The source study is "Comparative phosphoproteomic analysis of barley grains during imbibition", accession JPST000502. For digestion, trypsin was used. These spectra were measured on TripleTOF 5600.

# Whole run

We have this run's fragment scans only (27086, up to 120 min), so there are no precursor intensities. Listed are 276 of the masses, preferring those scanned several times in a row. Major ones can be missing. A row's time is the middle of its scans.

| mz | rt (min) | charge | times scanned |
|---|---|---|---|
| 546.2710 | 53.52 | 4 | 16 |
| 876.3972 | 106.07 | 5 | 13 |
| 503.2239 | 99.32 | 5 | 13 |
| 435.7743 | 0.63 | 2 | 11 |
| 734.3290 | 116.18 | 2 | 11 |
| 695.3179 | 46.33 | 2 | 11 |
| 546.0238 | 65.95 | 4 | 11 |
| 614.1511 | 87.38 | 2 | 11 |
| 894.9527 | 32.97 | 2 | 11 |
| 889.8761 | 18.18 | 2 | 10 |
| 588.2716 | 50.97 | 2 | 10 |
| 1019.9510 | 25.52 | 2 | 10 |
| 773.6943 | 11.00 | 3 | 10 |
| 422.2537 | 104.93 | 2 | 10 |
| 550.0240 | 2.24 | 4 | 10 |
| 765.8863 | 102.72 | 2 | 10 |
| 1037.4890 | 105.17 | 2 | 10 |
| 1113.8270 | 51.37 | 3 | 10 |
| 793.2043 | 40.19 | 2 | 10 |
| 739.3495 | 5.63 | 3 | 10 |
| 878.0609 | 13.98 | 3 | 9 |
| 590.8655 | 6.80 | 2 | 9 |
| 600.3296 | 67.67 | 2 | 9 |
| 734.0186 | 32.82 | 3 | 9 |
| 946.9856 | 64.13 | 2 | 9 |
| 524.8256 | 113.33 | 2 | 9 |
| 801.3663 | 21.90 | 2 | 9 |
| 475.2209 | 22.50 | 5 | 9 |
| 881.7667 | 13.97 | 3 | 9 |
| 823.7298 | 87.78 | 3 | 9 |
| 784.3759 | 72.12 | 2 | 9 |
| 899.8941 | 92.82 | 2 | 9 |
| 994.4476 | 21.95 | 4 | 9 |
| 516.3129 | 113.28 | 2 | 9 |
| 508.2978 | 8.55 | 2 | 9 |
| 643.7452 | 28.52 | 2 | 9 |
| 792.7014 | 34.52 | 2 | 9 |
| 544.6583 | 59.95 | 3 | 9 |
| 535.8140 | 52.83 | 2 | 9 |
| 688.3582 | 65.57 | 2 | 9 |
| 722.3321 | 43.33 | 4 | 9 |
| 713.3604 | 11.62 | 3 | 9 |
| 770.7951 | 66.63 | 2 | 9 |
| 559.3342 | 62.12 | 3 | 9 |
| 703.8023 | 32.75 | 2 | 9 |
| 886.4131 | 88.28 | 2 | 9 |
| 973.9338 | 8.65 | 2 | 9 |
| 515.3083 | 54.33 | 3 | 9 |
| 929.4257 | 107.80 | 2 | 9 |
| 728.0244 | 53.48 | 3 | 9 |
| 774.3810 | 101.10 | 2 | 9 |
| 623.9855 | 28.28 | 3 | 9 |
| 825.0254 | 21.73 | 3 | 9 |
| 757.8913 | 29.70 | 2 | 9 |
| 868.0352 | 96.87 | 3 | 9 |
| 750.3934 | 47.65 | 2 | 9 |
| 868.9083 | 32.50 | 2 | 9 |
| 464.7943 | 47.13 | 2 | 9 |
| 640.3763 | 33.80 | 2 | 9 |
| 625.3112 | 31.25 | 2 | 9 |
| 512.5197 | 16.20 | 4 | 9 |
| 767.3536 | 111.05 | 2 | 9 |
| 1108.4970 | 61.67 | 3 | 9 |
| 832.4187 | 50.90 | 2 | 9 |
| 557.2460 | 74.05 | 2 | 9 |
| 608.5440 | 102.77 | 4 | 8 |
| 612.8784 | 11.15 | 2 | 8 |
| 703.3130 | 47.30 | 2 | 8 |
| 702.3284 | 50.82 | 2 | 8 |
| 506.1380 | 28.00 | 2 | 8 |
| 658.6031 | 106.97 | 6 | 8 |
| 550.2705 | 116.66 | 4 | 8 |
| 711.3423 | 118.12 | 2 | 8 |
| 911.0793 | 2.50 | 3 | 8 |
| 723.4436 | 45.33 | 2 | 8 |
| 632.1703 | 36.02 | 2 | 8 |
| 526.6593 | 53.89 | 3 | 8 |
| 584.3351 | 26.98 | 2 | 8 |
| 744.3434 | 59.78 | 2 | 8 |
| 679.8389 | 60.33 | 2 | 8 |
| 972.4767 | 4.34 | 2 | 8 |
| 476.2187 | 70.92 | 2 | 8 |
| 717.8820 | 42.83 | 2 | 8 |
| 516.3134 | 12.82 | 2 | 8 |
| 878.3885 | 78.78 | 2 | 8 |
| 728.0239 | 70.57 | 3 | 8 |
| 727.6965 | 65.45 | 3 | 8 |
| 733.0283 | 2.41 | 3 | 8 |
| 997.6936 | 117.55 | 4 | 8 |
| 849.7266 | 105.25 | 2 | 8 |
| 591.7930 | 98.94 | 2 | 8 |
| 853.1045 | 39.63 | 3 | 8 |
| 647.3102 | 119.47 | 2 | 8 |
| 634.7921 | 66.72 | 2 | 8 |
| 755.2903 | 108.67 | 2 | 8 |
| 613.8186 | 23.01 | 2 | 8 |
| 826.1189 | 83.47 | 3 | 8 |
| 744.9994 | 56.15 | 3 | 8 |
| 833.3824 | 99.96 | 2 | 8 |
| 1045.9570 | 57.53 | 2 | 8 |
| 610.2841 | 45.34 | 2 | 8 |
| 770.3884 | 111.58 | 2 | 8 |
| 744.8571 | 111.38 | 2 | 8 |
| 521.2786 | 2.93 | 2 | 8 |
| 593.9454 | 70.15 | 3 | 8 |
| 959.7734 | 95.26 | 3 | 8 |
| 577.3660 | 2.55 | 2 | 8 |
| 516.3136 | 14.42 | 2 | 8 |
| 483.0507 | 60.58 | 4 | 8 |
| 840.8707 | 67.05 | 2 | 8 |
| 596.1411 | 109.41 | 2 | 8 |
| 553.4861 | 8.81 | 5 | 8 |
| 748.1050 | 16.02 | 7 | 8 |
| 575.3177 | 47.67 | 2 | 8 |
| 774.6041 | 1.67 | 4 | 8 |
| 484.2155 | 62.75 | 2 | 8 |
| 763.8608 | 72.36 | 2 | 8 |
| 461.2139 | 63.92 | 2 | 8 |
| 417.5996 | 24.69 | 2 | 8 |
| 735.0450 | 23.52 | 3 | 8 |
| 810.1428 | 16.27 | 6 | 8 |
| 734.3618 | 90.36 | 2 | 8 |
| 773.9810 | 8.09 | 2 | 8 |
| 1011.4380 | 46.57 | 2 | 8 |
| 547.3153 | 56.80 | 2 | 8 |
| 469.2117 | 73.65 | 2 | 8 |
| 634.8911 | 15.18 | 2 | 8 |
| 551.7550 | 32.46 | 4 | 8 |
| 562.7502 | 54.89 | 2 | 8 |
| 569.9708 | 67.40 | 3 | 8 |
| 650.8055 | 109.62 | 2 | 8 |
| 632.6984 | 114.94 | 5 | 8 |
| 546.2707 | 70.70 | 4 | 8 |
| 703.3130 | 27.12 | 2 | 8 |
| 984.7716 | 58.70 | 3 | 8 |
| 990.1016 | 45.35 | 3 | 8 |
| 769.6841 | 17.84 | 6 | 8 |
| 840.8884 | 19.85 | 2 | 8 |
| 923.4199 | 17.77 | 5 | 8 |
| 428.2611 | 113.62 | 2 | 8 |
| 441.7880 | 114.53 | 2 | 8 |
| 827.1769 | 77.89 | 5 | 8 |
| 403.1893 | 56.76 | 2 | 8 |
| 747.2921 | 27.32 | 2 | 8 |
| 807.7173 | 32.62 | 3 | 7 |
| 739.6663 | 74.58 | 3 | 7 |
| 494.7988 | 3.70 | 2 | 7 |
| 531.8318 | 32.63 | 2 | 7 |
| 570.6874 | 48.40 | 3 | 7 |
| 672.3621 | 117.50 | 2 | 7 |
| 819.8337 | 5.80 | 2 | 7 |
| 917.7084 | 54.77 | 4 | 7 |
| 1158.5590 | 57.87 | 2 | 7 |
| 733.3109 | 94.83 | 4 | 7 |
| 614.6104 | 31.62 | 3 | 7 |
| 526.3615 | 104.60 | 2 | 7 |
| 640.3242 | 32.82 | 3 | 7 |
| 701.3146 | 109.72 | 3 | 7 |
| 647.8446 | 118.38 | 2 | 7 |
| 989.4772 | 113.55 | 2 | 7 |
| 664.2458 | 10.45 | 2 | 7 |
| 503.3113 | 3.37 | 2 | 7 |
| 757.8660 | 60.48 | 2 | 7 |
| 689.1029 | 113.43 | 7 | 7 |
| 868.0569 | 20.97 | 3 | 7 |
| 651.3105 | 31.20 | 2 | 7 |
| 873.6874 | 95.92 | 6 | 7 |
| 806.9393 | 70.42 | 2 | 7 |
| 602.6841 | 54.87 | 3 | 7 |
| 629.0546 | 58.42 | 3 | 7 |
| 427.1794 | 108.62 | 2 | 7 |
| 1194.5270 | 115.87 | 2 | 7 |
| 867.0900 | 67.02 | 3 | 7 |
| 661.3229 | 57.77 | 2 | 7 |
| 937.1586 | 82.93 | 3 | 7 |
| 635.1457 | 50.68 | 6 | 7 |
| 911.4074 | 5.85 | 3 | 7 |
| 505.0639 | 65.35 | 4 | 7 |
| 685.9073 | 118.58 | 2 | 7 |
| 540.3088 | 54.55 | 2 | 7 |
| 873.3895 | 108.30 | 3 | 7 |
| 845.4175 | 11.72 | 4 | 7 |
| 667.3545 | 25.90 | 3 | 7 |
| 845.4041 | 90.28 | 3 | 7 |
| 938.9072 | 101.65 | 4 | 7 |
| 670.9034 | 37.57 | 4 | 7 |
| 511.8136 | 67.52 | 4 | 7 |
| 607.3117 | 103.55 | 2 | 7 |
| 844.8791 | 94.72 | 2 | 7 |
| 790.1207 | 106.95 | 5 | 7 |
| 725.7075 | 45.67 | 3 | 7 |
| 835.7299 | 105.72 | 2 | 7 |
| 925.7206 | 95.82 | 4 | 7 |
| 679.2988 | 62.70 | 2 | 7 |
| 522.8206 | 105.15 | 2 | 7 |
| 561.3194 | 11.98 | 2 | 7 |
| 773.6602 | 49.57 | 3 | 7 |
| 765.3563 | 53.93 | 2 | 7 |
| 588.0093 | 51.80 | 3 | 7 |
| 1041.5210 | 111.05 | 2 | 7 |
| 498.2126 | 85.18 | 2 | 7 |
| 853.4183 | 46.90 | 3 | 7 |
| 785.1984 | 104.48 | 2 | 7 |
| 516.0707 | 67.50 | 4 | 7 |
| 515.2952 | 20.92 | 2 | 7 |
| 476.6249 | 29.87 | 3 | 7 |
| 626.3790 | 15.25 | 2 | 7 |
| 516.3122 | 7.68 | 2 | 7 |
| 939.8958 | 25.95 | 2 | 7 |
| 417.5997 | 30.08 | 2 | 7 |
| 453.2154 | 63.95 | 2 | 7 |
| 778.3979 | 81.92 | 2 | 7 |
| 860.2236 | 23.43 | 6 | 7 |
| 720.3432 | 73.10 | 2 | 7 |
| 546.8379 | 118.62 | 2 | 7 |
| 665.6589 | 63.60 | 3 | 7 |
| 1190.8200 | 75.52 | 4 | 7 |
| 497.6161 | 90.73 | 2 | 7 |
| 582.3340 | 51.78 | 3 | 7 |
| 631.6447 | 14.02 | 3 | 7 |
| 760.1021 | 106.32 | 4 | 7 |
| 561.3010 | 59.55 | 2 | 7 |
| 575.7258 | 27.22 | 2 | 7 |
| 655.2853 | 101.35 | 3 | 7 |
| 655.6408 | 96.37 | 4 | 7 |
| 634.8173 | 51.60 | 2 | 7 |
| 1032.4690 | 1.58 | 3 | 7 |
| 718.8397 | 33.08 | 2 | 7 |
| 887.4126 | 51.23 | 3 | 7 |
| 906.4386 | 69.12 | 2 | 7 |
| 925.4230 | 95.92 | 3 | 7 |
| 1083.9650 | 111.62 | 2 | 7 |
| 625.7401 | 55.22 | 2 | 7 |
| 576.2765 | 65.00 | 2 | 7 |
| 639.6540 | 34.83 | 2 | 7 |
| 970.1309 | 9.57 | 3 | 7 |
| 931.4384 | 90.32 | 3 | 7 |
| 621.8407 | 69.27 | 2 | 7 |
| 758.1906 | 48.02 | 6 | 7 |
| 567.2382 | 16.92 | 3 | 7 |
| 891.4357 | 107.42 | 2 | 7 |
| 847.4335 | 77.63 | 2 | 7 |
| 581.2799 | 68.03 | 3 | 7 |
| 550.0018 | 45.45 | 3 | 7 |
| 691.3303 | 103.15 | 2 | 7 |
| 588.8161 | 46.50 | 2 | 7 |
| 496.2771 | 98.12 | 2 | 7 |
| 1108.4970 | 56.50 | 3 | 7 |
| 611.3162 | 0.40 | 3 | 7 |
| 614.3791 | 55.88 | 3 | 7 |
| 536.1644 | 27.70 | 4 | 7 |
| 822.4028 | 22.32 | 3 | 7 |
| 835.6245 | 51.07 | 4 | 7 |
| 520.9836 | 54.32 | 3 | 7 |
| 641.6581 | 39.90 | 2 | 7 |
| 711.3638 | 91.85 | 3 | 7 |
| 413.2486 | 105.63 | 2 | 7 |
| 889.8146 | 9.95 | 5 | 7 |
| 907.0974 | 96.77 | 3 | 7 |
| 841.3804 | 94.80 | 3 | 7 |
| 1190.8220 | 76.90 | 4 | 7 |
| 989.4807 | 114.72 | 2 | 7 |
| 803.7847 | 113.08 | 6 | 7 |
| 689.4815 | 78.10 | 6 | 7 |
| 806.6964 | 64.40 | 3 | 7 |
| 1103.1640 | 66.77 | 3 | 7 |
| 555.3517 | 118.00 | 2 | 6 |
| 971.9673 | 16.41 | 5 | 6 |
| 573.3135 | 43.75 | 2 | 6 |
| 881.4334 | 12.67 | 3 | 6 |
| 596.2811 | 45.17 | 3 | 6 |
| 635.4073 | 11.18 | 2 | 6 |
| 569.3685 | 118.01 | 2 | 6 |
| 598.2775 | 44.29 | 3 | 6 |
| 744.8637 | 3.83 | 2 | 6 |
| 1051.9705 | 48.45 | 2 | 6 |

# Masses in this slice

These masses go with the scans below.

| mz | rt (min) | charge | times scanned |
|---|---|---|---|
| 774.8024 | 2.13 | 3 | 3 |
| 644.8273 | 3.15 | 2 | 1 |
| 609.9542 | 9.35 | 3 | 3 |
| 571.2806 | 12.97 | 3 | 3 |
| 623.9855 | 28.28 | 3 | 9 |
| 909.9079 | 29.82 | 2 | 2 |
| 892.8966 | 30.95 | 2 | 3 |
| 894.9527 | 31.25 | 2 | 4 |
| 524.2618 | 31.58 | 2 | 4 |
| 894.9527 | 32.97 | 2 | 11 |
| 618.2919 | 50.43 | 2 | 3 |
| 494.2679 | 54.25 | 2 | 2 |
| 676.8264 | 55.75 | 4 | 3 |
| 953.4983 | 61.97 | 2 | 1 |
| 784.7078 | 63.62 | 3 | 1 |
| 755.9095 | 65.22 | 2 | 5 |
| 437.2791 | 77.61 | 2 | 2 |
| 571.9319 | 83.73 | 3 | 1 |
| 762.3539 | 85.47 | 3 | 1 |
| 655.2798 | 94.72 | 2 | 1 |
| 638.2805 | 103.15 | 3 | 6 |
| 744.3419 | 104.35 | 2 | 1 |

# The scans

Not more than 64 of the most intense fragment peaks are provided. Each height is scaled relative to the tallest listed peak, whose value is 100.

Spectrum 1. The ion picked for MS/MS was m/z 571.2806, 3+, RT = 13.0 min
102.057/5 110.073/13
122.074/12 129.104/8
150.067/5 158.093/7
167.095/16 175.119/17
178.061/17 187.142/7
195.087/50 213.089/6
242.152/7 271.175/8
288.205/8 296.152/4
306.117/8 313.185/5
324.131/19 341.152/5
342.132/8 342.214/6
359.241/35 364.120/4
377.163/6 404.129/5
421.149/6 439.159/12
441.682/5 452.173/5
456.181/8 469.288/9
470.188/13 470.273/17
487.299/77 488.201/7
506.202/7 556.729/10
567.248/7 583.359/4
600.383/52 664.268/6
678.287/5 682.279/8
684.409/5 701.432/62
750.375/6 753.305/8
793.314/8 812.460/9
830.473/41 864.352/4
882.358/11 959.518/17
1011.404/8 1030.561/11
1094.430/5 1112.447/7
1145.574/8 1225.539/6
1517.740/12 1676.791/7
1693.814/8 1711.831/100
Rank 1: GHEDKDAEETLQALR (0.99)
Annotation:
precursor: 1711.831
y4: 487.299
y6: 701.432
y5: 600.383
b2: 195.087
y7: 830.473
y3: 359.241
b3: 324.131
y1: 175.119
y8: 959.518
y4-NH3: 470.273
a2: 167.095
H immonium: 110.073
y13: 1517.740
b4: 439.159
y9: 1030.561
b8: 882.358
b10^2: 556.729
y4-H2O: 469.288
y7-H2O: 812.460
y2-NH3: 271.175
b3-H2O: 306.117
b9: 1011.404
y10: 1145.574
b7: 753.305
y2: 288.205
b6: 682.279
b5: 567.248
int(LQ): 242.152
b9^2: 506.202
int(EDKD): 488.201
b10: 1112.447
y1-NH3: 158.093
b4-H2O: 421.149
b6-H2O: 664.268
y13-H2O^2: 750.375
b11: 1225.539
b7^2: 377.163
y3-NH3: 342.214
b8^2: 441.682
int(LQA): 313.185
y6-NH3: 684.409
b10-H2O: 1094.430
y5-NH3: 583.359
b8-H2O: 864.352

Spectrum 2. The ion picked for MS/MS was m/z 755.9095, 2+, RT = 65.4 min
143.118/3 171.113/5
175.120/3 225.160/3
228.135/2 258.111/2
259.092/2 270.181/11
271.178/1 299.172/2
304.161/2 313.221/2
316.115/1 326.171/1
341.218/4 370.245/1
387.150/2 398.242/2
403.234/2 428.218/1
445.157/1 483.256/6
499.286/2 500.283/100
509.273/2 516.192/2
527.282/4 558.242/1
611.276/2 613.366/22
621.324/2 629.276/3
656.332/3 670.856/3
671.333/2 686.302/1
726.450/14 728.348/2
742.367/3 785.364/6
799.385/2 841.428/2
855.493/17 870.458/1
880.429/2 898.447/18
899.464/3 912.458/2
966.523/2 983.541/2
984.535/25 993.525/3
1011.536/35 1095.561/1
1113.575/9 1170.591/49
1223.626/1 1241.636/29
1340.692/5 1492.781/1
Rank 1: GIVAGEEELIPVER (0.99)
Annotation:
y4: 500.283
y10: 1170.591
b10: 1011.536
y11: 1241.636
y8: 984.535
y5: 613.366
b9: 898.447
y7: 855.493
y6: 726.450
b3: 270.181
y9: 1113.575
b8: 785.364
y4-NH3: 483.256
b2: 171.113
y12: 1340.692
b4: 341.218
b6: 527.282
b7: 656.332
a2: 143.118
y1: 175.120
b10-H2O: 993.525
y12^2: 670.856
y8-H2O: 966.523
a10: 983.541
y2: 304.161
a6: 499.286
a4: 313.221
b6-H2O: 509.273
y11^2: 621.324
int(EE): 259.092
b5: 398.242
y3: 403.234
int(VAG): 228.135
int(AGEE): 387.150
int(GEEE): 445.157
int(GEE): 316.115
a9: 870.458
a5: 370.245
int(PVE): 326.171
y11-H2O: 1223.626
y9-H2O: 1095.561

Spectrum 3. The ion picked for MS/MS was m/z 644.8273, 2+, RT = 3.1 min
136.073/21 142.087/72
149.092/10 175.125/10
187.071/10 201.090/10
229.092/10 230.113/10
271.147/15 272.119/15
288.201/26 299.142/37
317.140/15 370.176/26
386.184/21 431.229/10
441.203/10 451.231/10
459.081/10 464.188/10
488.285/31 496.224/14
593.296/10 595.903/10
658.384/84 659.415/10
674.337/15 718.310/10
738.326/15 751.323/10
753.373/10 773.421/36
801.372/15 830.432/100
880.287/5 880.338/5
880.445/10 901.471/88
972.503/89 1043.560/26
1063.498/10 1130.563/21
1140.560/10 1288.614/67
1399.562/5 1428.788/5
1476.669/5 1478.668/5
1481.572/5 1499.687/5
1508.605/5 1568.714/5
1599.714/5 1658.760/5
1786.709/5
Rank 1: ASSAAAGDAVAELR (0.99)
Annotation:
y8: 830.432
y10: 972.503
y9: 901.471
y6: 658.384
y7: 773.421
y4: 488.285
y2: 288.201
b5-H2O: 370.176
y11: 1043.560
y12: 1130.563
b4: 317.140
b10: 801.372
int(DA): 187.071
int(SAA): 230.113
b6-H2O: 441.203
y9^2: 451.231

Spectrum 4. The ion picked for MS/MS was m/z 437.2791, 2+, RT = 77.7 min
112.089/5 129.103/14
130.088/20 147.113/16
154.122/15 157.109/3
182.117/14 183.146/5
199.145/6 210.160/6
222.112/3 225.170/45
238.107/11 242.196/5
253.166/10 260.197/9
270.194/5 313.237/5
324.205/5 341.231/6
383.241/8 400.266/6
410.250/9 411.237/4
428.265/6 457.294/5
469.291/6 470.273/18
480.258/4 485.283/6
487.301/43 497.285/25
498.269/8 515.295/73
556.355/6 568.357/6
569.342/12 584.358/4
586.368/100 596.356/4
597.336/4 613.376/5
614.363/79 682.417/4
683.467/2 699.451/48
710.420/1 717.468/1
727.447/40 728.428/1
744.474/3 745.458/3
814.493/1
Rank 1: RLASSVLK (0.99)
Annotation:
a6: 586.368
b6: 614.363
b5: 515.295
a7: 699.451
a5: 487.301
b7: 727.447
b5-H2O: 497.285
y1-NH3: 130.088
y1: 147.113
y1-H2O: 129.103
b2-NH3: 253.166
y2: 260.197
b4-H2O: 410.250
b5-NH3: 498.269
b4: 428.265
b3: 341.231
a4: 400.266
b3-NH3: 324.205
b2: 270.194
a3: 313.237
a2: 242.196
b4-NH3: 411.237
b6-NH3: 597.336
b6-H2O: 596.356
b7-NH3: 710.420

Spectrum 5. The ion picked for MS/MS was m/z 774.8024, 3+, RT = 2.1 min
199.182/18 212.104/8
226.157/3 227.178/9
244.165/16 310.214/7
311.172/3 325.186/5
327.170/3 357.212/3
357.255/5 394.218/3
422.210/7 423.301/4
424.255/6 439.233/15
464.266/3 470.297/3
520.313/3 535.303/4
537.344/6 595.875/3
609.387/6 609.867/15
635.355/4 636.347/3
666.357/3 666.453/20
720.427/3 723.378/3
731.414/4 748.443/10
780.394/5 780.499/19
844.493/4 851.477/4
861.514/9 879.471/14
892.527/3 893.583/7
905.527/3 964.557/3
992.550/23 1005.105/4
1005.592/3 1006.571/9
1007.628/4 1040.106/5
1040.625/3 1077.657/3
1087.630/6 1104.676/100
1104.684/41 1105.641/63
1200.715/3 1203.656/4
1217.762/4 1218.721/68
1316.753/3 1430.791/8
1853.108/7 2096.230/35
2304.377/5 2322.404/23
Rank 1: LLSGVTIAHGGVIPNINPVLLPK (0.99)
Annotation:
y10: 1104.676
b13: 1218.721
b12: 1105.641
y21: 2096.230
precursor: 2322.404
y6: 666.453
y7: 780.499
a2: 199.182
y2: 244.165
int(PNIN): 439.233
b13^2: 609.867
b11: 1006.571
b2: 227.178
int(PN): 212.104
int(VIP): 310.214
y8: 893.583
y18: 1853.108
int(VIPN): 424.255
y11^2: 609.387
b12-H2O: 1087.630
int(IPN): 325.186
y3: 357.255
y11: 1217.762
int(PNINPV): 635.355
int(PVLL): 423.301
y9: 1007.628
y20^2: 1005.105
b13-H2O: 1200.715
y2-H2O: 226.157
b9: 892.527
b5: 470.297
int(NPV): 311.172
int(LSGV): 357.212

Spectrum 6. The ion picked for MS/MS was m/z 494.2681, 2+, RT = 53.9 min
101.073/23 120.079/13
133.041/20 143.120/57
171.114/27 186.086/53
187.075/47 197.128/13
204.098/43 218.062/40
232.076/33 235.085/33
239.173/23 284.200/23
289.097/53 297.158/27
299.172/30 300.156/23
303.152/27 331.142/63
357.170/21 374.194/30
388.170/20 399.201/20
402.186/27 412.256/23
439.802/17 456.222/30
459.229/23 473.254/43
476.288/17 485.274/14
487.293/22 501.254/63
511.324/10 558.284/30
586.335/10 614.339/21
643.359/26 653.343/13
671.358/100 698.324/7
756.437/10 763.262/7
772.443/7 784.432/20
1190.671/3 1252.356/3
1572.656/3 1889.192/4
Rank 1: VAC(cam)GIIGLQG (0.99)
Annotation:
b7: 671.358
b5: 501.254
b3: 331.142
a2: 143.120
int(AC(cam)G): 289.097
y2-H2O: 186.086
y2-NH3: 187.075
y2: 204.098
a5: 473.254
int(C(cam)G): 218.062
int(AC(cam)): 232.076
y3-H2O: 299.172
b2: 171.114
a3: 303.152
int(AC(cam)GI): 402.186
a7: 643.359
int(GII): 284.200
int(IGLQ): 412.256
Q immonium: 101.073
y3-NH3: 300.156
y5: 487.293
y4-NH3: 357.170
b6: 614.339
b4: 388.170
b8: 784.432
precursor-H2O^2: 485.274
b7-H2O: 653.343

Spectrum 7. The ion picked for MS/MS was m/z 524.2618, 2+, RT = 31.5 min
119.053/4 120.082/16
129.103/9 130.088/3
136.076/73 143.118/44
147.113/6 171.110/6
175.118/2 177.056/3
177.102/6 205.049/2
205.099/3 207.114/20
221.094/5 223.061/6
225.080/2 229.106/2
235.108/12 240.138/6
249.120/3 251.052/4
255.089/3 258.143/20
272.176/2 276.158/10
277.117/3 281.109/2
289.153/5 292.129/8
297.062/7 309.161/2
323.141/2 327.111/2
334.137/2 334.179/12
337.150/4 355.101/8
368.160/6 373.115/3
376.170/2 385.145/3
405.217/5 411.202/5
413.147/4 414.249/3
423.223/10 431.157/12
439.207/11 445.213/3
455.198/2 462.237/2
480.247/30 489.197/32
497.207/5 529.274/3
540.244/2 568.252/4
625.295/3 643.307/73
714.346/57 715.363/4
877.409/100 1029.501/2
Rank 1: GIYAYGFEK (0.99)
Annotation:
y7: 877.409
y5: 643.307
Y immonium: 136.076
y6: 714.346
a2: 143.118
y4: 480.247
y2-H2O: 258.143
int(YA-CO): 207.114
F immonium: 120.082
int(YA): 235.108
b3: 334.179
y7^2: 439.207
y3: 423.223
y2: 276.158
y1-H2O: 129.103
int(AYG): 292.129
int(GF-CO): 177.102
b2: 171.110
y1: 147.113
int(YGF): 368.160
int(YG): 221.094
int(YGFE): 497.207
b4: 405.217
y1-NH3: 130.088
b6: 625.295
int(GF): 205.099
int(FE): 277.117
y4-H2O: 462.237

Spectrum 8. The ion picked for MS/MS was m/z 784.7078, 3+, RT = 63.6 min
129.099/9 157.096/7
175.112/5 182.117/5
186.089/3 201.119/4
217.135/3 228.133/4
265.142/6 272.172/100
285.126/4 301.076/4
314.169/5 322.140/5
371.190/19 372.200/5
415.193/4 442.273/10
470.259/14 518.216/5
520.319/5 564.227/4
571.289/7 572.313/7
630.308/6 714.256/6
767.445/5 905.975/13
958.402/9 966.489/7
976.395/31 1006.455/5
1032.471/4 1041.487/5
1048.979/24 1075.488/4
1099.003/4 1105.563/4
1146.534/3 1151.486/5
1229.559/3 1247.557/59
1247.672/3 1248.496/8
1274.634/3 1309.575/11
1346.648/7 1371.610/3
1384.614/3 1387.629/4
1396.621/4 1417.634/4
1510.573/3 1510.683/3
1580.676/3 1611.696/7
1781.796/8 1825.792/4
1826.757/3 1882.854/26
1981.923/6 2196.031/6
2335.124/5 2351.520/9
Rank 1: GVVDVTNSYAVPFEEDDKDPR (0.99)
Annotation:
y2: 272.172
y10: 1247.557
y16: 1882.854
y18^2: 1048.979
b4: 371.190
b5: 470.259
y15: 1781.796
y11: 1346.648
b2: 157.096
y5: 630.308
y17: 1981.923
y19: 2196.031
int(VVD): 314.169
int(SYA): 322.140
b11: 1105.563
y12: 1417.634
b19-NH3^2: 1032.471
y10-H2O: 1229.559

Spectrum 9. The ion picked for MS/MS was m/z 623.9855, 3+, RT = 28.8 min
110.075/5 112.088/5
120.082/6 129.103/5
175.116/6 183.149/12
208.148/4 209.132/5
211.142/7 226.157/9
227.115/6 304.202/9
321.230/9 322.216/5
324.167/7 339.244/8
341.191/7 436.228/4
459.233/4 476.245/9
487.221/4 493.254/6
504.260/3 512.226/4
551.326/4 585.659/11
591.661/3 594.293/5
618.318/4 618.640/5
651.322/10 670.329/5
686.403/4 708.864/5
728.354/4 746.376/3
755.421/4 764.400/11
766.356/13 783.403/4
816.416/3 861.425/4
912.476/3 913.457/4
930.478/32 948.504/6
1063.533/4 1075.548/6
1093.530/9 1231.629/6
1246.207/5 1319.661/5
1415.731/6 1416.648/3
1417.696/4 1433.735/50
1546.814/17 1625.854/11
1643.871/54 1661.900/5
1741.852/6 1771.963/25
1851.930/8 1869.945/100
Rank 1: KPLPSRYPS(ph)LGTGGGFR (0.75); KPLPS(ph)RYPSLGTGGGFR (0.15); KPLPSRY(ph)PSLGTGGGFR (0.10)
Annotation (first sequence):
precursor: 1869.945
y16-H3PO4: 1643.871
y14-H3PO4: 1433.735
y10-H3PO4: 930.478
y15-H3PO4: 1546.814
y14^2: 766.356
y8: 764.400
y7: 651.322
y11-H3PO4: 1093.530
b3-H2O: 321.230
b2: 226.157
b3: 339.244
int(PSR): 341.191
y5: 493.254
F immonium: 120.082
y16: 1741.852
y1: 175.116
y6: 594.293
b2-NH3: 209.132
b3-NH3: 322.216
R-NH3 immonium: 112.088
b13-H2O^2: 708.864
b13-NH3: 1417.696
precursor-NH3^3: 618.318
b2-H2O: 208.148
y4: 436.228
int(PSRY): 504.260
y13-H2O: 1416.648
b14^2: 746.376

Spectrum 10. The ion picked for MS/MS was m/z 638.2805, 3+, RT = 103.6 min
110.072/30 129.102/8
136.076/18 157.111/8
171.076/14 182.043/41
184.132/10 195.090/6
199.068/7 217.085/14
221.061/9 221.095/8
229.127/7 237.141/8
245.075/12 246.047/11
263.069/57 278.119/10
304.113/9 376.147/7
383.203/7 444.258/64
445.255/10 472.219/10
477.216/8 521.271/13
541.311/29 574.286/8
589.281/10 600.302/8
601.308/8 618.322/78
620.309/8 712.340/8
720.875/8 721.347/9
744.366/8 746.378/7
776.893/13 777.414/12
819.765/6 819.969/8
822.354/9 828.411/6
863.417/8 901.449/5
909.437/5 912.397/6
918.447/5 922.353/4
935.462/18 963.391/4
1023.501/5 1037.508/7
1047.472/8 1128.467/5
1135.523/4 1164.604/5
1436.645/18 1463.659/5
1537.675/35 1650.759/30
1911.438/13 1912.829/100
Rank 1: DM(ox)LTSDVHGRS(ph)PPNYK (0.50); DM(ox)LTS(ph)DVHGRSPPNYK (0.25); DM(ox)LT(ph)SDVHGRSPPNYK (0.15)
Annotation (first sequence):
precursor: 1912.829
y5: 618.322
b2: 263.069
y13: 1537.675
H immonium: 110.072
y14: 1650.759
Y immonium: 136.076
y4: 521.271
y14-H3PO4^2: 776.893
int(PPNY): 472.219
int(TSD): 304.113
y1-H2O: 129.102

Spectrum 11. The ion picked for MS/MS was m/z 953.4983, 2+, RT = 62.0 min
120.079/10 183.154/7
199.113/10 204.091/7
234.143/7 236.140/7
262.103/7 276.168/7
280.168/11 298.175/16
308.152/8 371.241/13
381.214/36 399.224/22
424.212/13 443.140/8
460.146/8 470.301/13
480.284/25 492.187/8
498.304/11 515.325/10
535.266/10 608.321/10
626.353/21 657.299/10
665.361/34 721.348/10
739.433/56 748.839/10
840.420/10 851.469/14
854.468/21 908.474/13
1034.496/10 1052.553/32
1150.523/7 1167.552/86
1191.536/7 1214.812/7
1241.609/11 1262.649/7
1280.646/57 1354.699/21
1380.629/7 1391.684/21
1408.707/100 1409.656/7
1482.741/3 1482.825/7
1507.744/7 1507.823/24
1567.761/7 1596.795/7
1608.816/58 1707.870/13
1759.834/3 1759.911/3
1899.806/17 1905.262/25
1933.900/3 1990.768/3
Rank 1: TPVTVQIDGSGSVLQNYK (0.99)
Annotation:
y13: 1408.707
y11: 1167.552
y15: 1608.816
y12: 1280.646
b7: 739.433
b4-H2O: 381.214
y5: 665.361
y10: 1052.553
b5-H2O: 480.284
b4: 399.224
y13-NH3: 1391.684
b6: 626.353
b8: 854.468
b14: 1354.699
b3: 298.175
y7: 851.469
y3: 424.212
y8: 908.474
y16: 1707.870
b3-H2O: 280.168
y11-NH3: 1150.523
y12-H2O: 1262.649
b16: 1596.795
b17: 1759.911

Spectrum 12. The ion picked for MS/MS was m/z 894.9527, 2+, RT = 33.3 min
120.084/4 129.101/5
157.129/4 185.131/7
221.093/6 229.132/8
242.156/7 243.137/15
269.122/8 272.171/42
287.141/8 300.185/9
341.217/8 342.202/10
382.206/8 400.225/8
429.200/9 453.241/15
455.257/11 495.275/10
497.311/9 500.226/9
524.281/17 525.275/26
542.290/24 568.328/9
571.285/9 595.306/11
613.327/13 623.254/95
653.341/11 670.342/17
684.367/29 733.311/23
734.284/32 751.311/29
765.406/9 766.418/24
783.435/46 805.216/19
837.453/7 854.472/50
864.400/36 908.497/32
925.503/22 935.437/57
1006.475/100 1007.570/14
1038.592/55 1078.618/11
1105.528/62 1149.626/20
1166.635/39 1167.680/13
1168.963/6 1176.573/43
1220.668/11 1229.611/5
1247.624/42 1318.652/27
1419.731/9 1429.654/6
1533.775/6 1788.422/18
Rank 1: LAASQAAAVAAIQPSS(ph)PR (0.95); LAASQAAAVAAIQPS(ph)SPR (0.05)
Annotation (first sequence):
y9: 1006.475
y5: 623.254
y10: 1105.528
y8: 935.437
b12: 1038.592
b10: 854.472
b9: 783.435
y11: 1176.573
y12: 1247.624
y2: 272.171
b13: 1166.635
y7: 864.400
y6-NH3: 734.284
b11-NH3: 908.497
y6: 751.311
b8: 684.367
y13: 1318.652
b6-NH3: 525.275
b9-NH3: 766.418
b6: 542.290
y6-H2O: 733.311
b11: 925.503
b13-NH3: 1149.626
b6-H2O: 524.281
b5-H2O: 453.241
y10-H3PO4: 1007.570
b7: 613.327
y6-H3PO4: 653.341
y13-H3PO4: 1220.668
y11-H3PO4: 1078.618
b16-H3PO4: 1419.731
b10-NH3: 837.453
b2: 185.131
y12-H2O: 1229.611

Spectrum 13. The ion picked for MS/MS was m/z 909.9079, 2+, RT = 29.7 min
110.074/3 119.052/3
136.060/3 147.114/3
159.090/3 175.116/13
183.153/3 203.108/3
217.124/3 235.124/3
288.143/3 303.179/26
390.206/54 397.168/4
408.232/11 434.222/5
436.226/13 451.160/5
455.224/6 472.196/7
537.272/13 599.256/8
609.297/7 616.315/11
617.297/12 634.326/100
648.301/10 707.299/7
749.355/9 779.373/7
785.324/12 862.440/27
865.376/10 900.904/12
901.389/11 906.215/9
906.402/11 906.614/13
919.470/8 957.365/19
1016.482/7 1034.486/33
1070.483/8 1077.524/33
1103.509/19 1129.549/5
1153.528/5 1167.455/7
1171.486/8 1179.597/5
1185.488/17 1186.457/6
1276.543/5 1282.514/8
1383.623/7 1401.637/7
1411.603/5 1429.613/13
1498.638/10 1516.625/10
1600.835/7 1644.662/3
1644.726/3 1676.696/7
Rank 1: AAVGHPDTLGDC(triox)PFSQR (0.90)
Annotation:
y5: 634.326
y3: 390.206
b11: 1034.486
b9: 862.440
y2: 303.179
y8: 957.365
b12: 1185.488
b14: 1429.613
y1: 175.116
b5: 436.226
y4: 537.272
y5-NH3: 617.297
y6: 785.324
precursor-H2O^2: 900.904
a5: 408.232
y5-H2O: 616.315
precursor-NH3^2: 901.389
y16-H2O^2: 865.376
b15-H2O: 1498.638
b15: 1516.625
b7: 648.301
b8: 749.355
b10: 919.470
b13: 1282.514
y10: 1171.486
b12-H2O: 1167.455
b11-H2O: 1016.482
y15: 1676.696
b14-H2O: 1411.603
b16: 1644.726
H immonium: 110.074

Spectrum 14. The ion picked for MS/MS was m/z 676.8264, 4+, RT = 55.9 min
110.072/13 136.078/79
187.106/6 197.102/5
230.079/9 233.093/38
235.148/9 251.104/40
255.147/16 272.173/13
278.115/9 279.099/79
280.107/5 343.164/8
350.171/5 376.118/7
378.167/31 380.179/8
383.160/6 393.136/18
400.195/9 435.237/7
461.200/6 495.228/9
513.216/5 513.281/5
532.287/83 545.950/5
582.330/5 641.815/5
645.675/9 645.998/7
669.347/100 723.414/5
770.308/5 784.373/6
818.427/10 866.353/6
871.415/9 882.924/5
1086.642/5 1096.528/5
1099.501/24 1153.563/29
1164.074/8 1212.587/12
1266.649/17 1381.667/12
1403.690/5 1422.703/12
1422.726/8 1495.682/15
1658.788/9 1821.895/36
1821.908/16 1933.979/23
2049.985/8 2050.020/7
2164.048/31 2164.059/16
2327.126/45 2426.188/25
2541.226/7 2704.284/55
Rank 1: YDVYNDLGEGRPILGGNSDHPYPR (0.99)
Annotation:
y5: 669.347
y4: 532.287
b2: 279.099
Y immonium: 136.078
precursor: 2704.284
y21: 2327.126
a2: 251.104
y17: 1821.895
b3: 378.167
y20: 2164.048
y22: 2426.188
y10: 1099.501
y2-NH3: 255.147
y2: 272.173
H immonium: 110.072
y13: 1422.703
y11: 1212.587
y15^2: 818.427
int(YN): 278.115
y18^3: 645.675
int(GEGR): 400.195
int(ND): 230.079
y7: 871.415
int(NDL): 343.164
y21^2: 1164.074
y3: 435.237
y19: 2050.020
y23: 2541.226
y6: 784.373
b7-NH3: 866.353
y15^3: 545.950
y9-NH3^2: 513.216
b6: 770.308
a3: 350.171

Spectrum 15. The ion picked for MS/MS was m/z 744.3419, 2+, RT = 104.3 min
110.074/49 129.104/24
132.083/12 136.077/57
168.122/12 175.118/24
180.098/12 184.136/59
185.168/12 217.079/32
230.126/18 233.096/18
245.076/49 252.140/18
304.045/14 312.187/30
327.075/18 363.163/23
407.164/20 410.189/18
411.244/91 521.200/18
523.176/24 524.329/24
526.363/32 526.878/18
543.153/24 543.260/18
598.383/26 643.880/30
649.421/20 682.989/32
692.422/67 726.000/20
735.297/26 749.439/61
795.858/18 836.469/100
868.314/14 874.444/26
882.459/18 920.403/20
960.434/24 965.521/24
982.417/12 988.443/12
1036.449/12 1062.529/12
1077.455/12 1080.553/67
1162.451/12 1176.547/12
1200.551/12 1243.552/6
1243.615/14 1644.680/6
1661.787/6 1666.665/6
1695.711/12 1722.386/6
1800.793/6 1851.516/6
Rank 1: DEYDESGPAIVHR (0.99)
Annotation:
y8: 836.469
y3: 411.244
y10: 1080.553
y6: 692.422
y7: 749.439
Y immonium: 136.077
H immonium: 110.074
b2: 245.076
a2: 217.079
y1: 175.118
b4: 523.176
y4: 524.329
y9: 965.521
y11: 1243.615
y10-H2O: 1062.529
b10: 1077.455

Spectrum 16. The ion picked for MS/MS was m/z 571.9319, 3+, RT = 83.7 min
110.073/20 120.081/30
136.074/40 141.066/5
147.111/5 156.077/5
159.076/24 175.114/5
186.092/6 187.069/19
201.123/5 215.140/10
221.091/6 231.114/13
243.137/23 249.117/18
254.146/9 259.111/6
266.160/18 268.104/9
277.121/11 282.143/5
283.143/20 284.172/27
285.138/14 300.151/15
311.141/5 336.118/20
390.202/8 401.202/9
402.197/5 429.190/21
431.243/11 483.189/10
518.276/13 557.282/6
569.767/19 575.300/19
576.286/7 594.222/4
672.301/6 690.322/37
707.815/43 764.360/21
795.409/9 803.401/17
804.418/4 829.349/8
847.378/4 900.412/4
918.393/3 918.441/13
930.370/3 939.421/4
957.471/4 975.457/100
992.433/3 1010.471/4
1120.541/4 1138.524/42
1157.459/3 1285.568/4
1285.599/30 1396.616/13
Rank 1: DAIEFYGDLDGSFHK (0.99)
Annotation:
y9: 975.457
y12^2: 707.815
y10: 1138.524
Y immonium: 136.074
y6: 690.322
F immonium: 120.081
y11: 1285.599
y2: 284.172
a2: 159.076
int(IE): 243.137
y13^2: 764.360
b4: 429.190
H immonium: 110.073
int(FY-CO): 283.143
int(YGD): 336.118
y5: 575.300
b2: 187.069
y10^2: 569.767
y2-H2O: 266.160
y7: 803.401
b3: 300.151
y4: 518.276
y12-H2O: 1396.616
y8: 918.441
y3: 431.243
int(EF): 277.121
int(FYGD): 483.189
int(IE-CO): 215.140
a4: 401.202
int(IEF): 390.202
y5-H2O: 557.282
int(YG): 221.091
y6-H2O: 672.301
y1: 147.111
b3-H2O: 282.143
int(FY): 311.141
y8-H2O: 900.412

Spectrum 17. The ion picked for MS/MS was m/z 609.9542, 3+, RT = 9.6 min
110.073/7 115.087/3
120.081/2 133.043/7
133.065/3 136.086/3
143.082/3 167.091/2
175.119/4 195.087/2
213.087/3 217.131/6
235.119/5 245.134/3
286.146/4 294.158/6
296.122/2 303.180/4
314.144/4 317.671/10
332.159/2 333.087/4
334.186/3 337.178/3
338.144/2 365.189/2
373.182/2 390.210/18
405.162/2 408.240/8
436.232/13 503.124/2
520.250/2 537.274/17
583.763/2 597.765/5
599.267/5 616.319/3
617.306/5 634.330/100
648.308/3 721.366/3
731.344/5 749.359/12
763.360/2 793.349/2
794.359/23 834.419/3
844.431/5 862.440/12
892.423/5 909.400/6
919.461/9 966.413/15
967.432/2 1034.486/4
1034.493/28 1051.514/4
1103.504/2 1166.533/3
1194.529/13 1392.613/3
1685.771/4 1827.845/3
Against scan 13, the neutral mass is about 9.04 Da heavier. Shared peaks include that scan's b9, b10, b11, y1, y2, y3, y4 and y5. Moved by the same mass: scan 13's b12 to 1194.529, y6 to 794.359, y8 to 966.413, y15 to 1685.771.
Rank 1: AAVGHPDTLGDC(cam)PFSQR (0.99)
Annotation:
y5: 634.330
b11: 1034.493
y6: 794.359
y3: 390.210
y4: 537.274
y8: 966.413
b12: 1194.529
b5: 436.232
b9: 862.440
b8: 749.359
y5^2: 317.671
b10: 919.461
C(cam) immonium: 133.043
H immonium: 110.073
y7: 909.400
int(VGH): 294.158
b8-H2O: 731.344
int(PDTLGD): 599.267
int(HP): 235.119
b12^2: 597.765
b9-H2O: 844.431
y5-NH3: 617.306
y2: 303.180
y2-NH3: 286.146
y1: 175.119
y15: 1685.771
int(GDC(cam)): 333.087
int(PD): 213.087
b7: 648.308
y5-H2O: 616.319
y12: 1392.613
a12: 1166.533
a2: 115.087
precursor: 1827.845
b2: 143.082
a8: 721.366
int(GH): 195.087
y3-NH3: 373.182
y4-NH3: 520.250
int(PFS): 332.159
int(GH-CO): 167.091
int(C(cam)PF): 405.162
F immonium: 120.081

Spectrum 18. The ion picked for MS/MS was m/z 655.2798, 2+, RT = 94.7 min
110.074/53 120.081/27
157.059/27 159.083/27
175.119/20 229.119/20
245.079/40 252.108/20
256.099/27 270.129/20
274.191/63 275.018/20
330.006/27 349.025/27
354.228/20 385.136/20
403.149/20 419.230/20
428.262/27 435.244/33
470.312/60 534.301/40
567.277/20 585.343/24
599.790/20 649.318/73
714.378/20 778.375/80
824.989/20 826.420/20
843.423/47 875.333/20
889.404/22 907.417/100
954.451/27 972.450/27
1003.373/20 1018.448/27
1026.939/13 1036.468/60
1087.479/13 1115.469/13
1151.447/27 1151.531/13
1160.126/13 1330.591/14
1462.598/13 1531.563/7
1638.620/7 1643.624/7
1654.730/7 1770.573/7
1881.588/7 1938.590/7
Rank 1: ASDEEEDVM(ox)LR (0.99)
Annotation:
y7: 907.417
y6: 778.375
y8: 1036.468
y4-CH4SO: 470.312
y7-CH4SO: 843.423
y4: 534.301
y3: 435.244
y8-H2O: 1018.448
y7-H2O: 889.404
y1: 175.119
b4-H2O: 385.136
b4: 403.149
y6-CH4SO: 714.378
b8: 875.333

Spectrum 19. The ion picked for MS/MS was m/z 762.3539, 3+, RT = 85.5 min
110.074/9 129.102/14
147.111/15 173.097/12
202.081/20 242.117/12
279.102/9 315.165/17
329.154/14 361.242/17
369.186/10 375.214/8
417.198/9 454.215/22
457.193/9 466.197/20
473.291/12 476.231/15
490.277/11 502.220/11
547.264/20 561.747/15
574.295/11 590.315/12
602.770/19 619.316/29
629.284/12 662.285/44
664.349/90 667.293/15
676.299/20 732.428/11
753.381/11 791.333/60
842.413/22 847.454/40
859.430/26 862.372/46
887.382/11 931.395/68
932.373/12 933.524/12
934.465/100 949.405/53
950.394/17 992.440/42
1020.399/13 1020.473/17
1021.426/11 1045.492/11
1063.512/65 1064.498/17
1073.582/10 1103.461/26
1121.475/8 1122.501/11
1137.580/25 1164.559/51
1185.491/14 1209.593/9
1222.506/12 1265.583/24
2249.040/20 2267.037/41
Rank 1: RGDFADEASATTESDIEETLK (0.99)
Annotation:
y8: 934.465
b9-H2O: 931.395
y9: 1063.512
b7: 791.333
b9: 949.405
y10: 1164.559
b8: 862.372
b6: 662.285
y7: 847.454
b11-H2O: 1103.461
b5: 547.264
b9-H2O^2: 466.197
b13^2: 676.299
b12-H2O^2: 602.770
y3: 361.242
y1: 147.111
b13-H2O^2: 667.293
b4: 476.231
y1-H2O: 129.102
b3: 329.154
b9-NH3: 932.373
y6: 732.428
y9-H2O: 1045.492
b11: 1121.475

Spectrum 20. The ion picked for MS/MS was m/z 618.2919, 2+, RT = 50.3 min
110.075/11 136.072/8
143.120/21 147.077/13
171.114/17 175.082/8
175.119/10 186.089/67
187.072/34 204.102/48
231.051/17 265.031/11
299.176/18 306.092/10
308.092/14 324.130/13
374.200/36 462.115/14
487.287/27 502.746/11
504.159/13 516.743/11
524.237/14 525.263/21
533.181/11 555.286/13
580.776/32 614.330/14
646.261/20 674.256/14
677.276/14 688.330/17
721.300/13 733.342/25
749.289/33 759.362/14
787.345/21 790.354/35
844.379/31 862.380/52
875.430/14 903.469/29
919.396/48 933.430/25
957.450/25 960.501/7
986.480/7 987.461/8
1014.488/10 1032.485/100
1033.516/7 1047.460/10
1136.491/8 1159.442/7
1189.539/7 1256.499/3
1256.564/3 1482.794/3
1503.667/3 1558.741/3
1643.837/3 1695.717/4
Relative to scan 6, this peptide measures about 248.05 Da heavier. Shared peaks include that scan's b2, y2 and y5. Moved by the same mass: scan 6's b5 to 749.289, b6 to 862.380, b7 to 919.396, b8 to 1032.485.
Rank 1: VAC(gsh)GIIGLQG (0.85)
Annotation:
b8: 1032.485
b6: 862.380
y2: 204.102
b7: 919.396
y4: 374.200
y2-NH3: 187.072
b5: 749.289
b6-H2O: 844.379
y5: 487.287
a2: 143.120
b2: 171.114
a5: 721.300
b8-H2O: 1014.488
y9: 1136.491

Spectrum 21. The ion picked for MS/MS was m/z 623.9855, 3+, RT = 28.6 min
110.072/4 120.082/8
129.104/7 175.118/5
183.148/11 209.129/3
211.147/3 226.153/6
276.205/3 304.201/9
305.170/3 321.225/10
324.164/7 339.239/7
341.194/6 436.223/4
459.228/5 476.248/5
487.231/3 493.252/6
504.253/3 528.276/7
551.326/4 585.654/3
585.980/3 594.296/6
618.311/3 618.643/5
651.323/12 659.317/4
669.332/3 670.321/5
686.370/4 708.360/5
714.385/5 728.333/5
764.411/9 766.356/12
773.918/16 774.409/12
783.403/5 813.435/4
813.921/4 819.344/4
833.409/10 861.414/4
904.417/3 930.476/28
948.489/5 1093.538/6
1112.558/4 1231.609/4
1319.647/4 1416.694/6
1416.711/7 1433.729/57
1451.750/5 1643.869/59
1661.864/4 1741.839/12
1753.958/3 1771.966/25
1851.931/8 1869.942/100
Rank 1: KPLPSRYPS(ph)LGTGGGFR (0.75); KPLPS(ph)RYPSLGTGGGFR (0.25)
Annotation (first sequence):
precursor: 1869.942
y16-H3PO4: 1643.869
y14-H3PO4: 1433.729
y10-H3PO4: 930.476
y15-H3PO4^2: 773.918
y14^2: 766.356
y7: 651.323
y16: 1741.839
b3-H2O: 321.225
y8: 764.411
F immonium: 120.082
b13-H2O: 1416.711
b3: 339.239
y11-H3PO4: 1093.538
int(PSR): 341.194
y5: 493.252
y6: 594.296
b2: 226.153
y1: 175.118
precursor-NH3^3 isotope: 618.643
y4: 436.223
int(PLPSR): 551.326
precursor-NH3^3: 618.311
int(PSRY): 504.253
b2-NH3: 209.129

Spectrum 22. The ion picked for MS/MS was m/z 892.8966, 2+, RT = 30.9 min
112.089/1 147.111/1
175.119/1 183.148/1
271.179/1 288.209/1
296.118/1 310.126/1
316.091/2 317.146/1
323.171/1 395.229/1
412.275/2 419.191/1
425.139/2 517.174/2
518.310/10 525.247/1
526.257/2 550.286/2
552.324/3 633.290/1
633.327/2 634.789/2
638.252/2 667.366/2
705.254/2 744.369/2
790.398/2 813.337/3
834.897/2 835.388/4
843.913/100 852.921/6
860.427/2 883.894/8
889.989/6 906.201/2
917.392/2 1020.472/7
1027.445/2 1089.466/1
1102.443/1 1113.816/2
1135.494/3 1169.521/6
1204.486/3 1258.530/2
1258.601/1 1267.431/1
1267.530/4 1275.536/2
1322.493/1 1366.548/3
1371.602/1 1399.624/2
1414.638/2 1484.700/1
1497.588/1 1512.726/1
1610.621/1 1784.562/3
Rank 1: AALRAS(ph)DEEEDVMLR (0.99)
Annotation:
precursor-H3PO4^2: 843.913
y4: 518.310
precursor-H2O^2: 883.894
y8: 1020.472
b11-H3PO4: 1169.521
b6-H3PO4: 552.324
y9: 1135.494
b12: 1366.548
y13-NH3^2: 813.337
y5: 633.327
b12-H3PO4^2: 634.789
y6-H2O: 744.369
y11-H3PO4: 1275.536
b13-H3PO4: 1399.624
y1: 175.119
y2-NH3: 271.179
b13: 1497.588
b14-H3PO4: 1512.726

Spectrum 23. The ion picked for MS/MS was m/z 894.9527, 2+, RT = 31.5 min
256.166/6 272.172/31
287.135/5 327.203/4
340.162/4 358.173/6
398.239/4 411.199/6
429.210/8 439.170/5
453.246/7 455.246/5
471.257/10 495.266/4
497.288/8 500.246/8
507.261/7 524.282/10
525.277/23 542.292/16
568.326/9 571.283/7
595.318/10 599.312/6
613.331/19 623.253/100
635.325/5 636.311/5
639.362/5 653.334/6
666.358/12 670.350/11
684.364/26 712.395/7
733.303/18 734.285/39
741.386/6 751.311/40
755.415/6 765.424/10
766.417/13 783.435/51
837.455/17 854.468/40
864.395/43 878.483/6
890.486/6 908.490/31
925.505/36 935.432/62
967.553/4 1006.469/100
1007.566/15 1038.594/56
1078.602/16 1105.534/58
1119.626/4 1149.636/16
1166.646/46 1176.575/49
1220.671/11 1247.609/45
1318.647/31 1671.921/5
The same precursor as scan 12, but 2 min earlier. The peaks in common include that scan's y6, y7, y8, y9, y10, y11, y12 and y13.
Rank 1: LAASQAAAVAAIQPSS(ph)PR (0.95)
Annotation:
y9: 1006.469
y5: 623.253
y8: 935.432
y10: 1105.534
b12: 1038.594
b9: 783.435
y11: 1176.575
b13: 1166.646
y12: 1247.609
y7: 864.395
b10: 854.468
y6: 751.311
y6-NH3: 734.285
b11: 925.505
y2: 272.172
b11-NH3: 908.490
y13: 1318.647
b8: 684.364
b7: 613.331
y6-H2O: 733.303
b10-NH3: 837.455
y11-H3PO4: 1078.602
b13-NH3: 1149.636
b6: 542.292
y10-H3PO4: 1007.566
b8-H2O: 666.358
y13-H3PO4: 1220.671
b9-H2O: 765.424
b5: 471.257
b6-H2O: 524.282
b7-H2O: 595.318
b5-H2O: 453.246
int(AASQ): 358.173
y6-H3PO4: 653.334
b3: 256.166
int(ASQ): 287.135
y3: 439.170

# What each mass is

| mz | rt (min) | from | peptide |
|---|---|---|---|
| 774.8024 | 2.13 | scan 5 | LLSGVTIAHGGVIPNINPVLLPK |
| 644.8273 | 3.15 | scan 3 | ASSAAAGDAVAELR |
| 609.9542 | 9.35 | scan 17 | AAVGHPDTLGDC(cam)PFSQR |
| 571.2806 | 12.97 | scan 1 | GHEDKDAEETLQALR |
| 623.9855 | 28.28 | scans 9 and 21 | KPLPSRYPS(ph)LGTGGGFR (site uncertain) |
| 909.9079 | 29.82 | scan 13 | AAVGHPDTLGDC(triox)PFSQR |
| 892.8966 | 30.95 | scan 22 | AALRAS(ph)DEEEDVMLR |
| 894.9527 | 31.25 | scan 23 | LAASQAAAVAAIQPSS(ph)PR |
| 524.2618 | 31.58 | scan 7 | GIYAYGFEK |
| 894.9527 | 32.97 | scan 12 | LAASQAAAVAAIQPSS(ph)PR (site uncertain) |
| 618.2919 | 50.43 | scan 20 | VAC(gsh)GIIGLQG |
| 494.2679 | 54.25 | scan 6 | VAC(cam)GIIGLQG |
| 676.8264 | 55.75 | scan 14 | YDVYNDLGEGRPILGGNSDHPYPR |
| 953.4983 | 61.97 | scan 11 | TPVTVQIDGSGSVLQNYK |
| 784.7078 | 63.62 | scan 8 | GVVDVTNSYAVPFEEDDKDPR |
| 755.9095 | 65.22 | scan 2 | GIVAGEEELIPVER |
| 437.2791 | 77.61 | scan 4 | RLASSVLK |
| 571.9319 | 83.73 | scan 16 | DAIEFYGDLDGSFHK |
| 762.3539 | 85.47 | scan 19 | RGDFADEASATTESDIEETLK |
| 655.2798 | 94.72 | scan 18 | ASDEEEDVM(ox)LR |
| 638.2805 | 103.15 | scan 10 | DM(ox)LTSDVHGRS(ph)PPNYK (site uncertain) |
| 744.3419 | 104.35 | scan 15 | DEYDESGPAIVHR |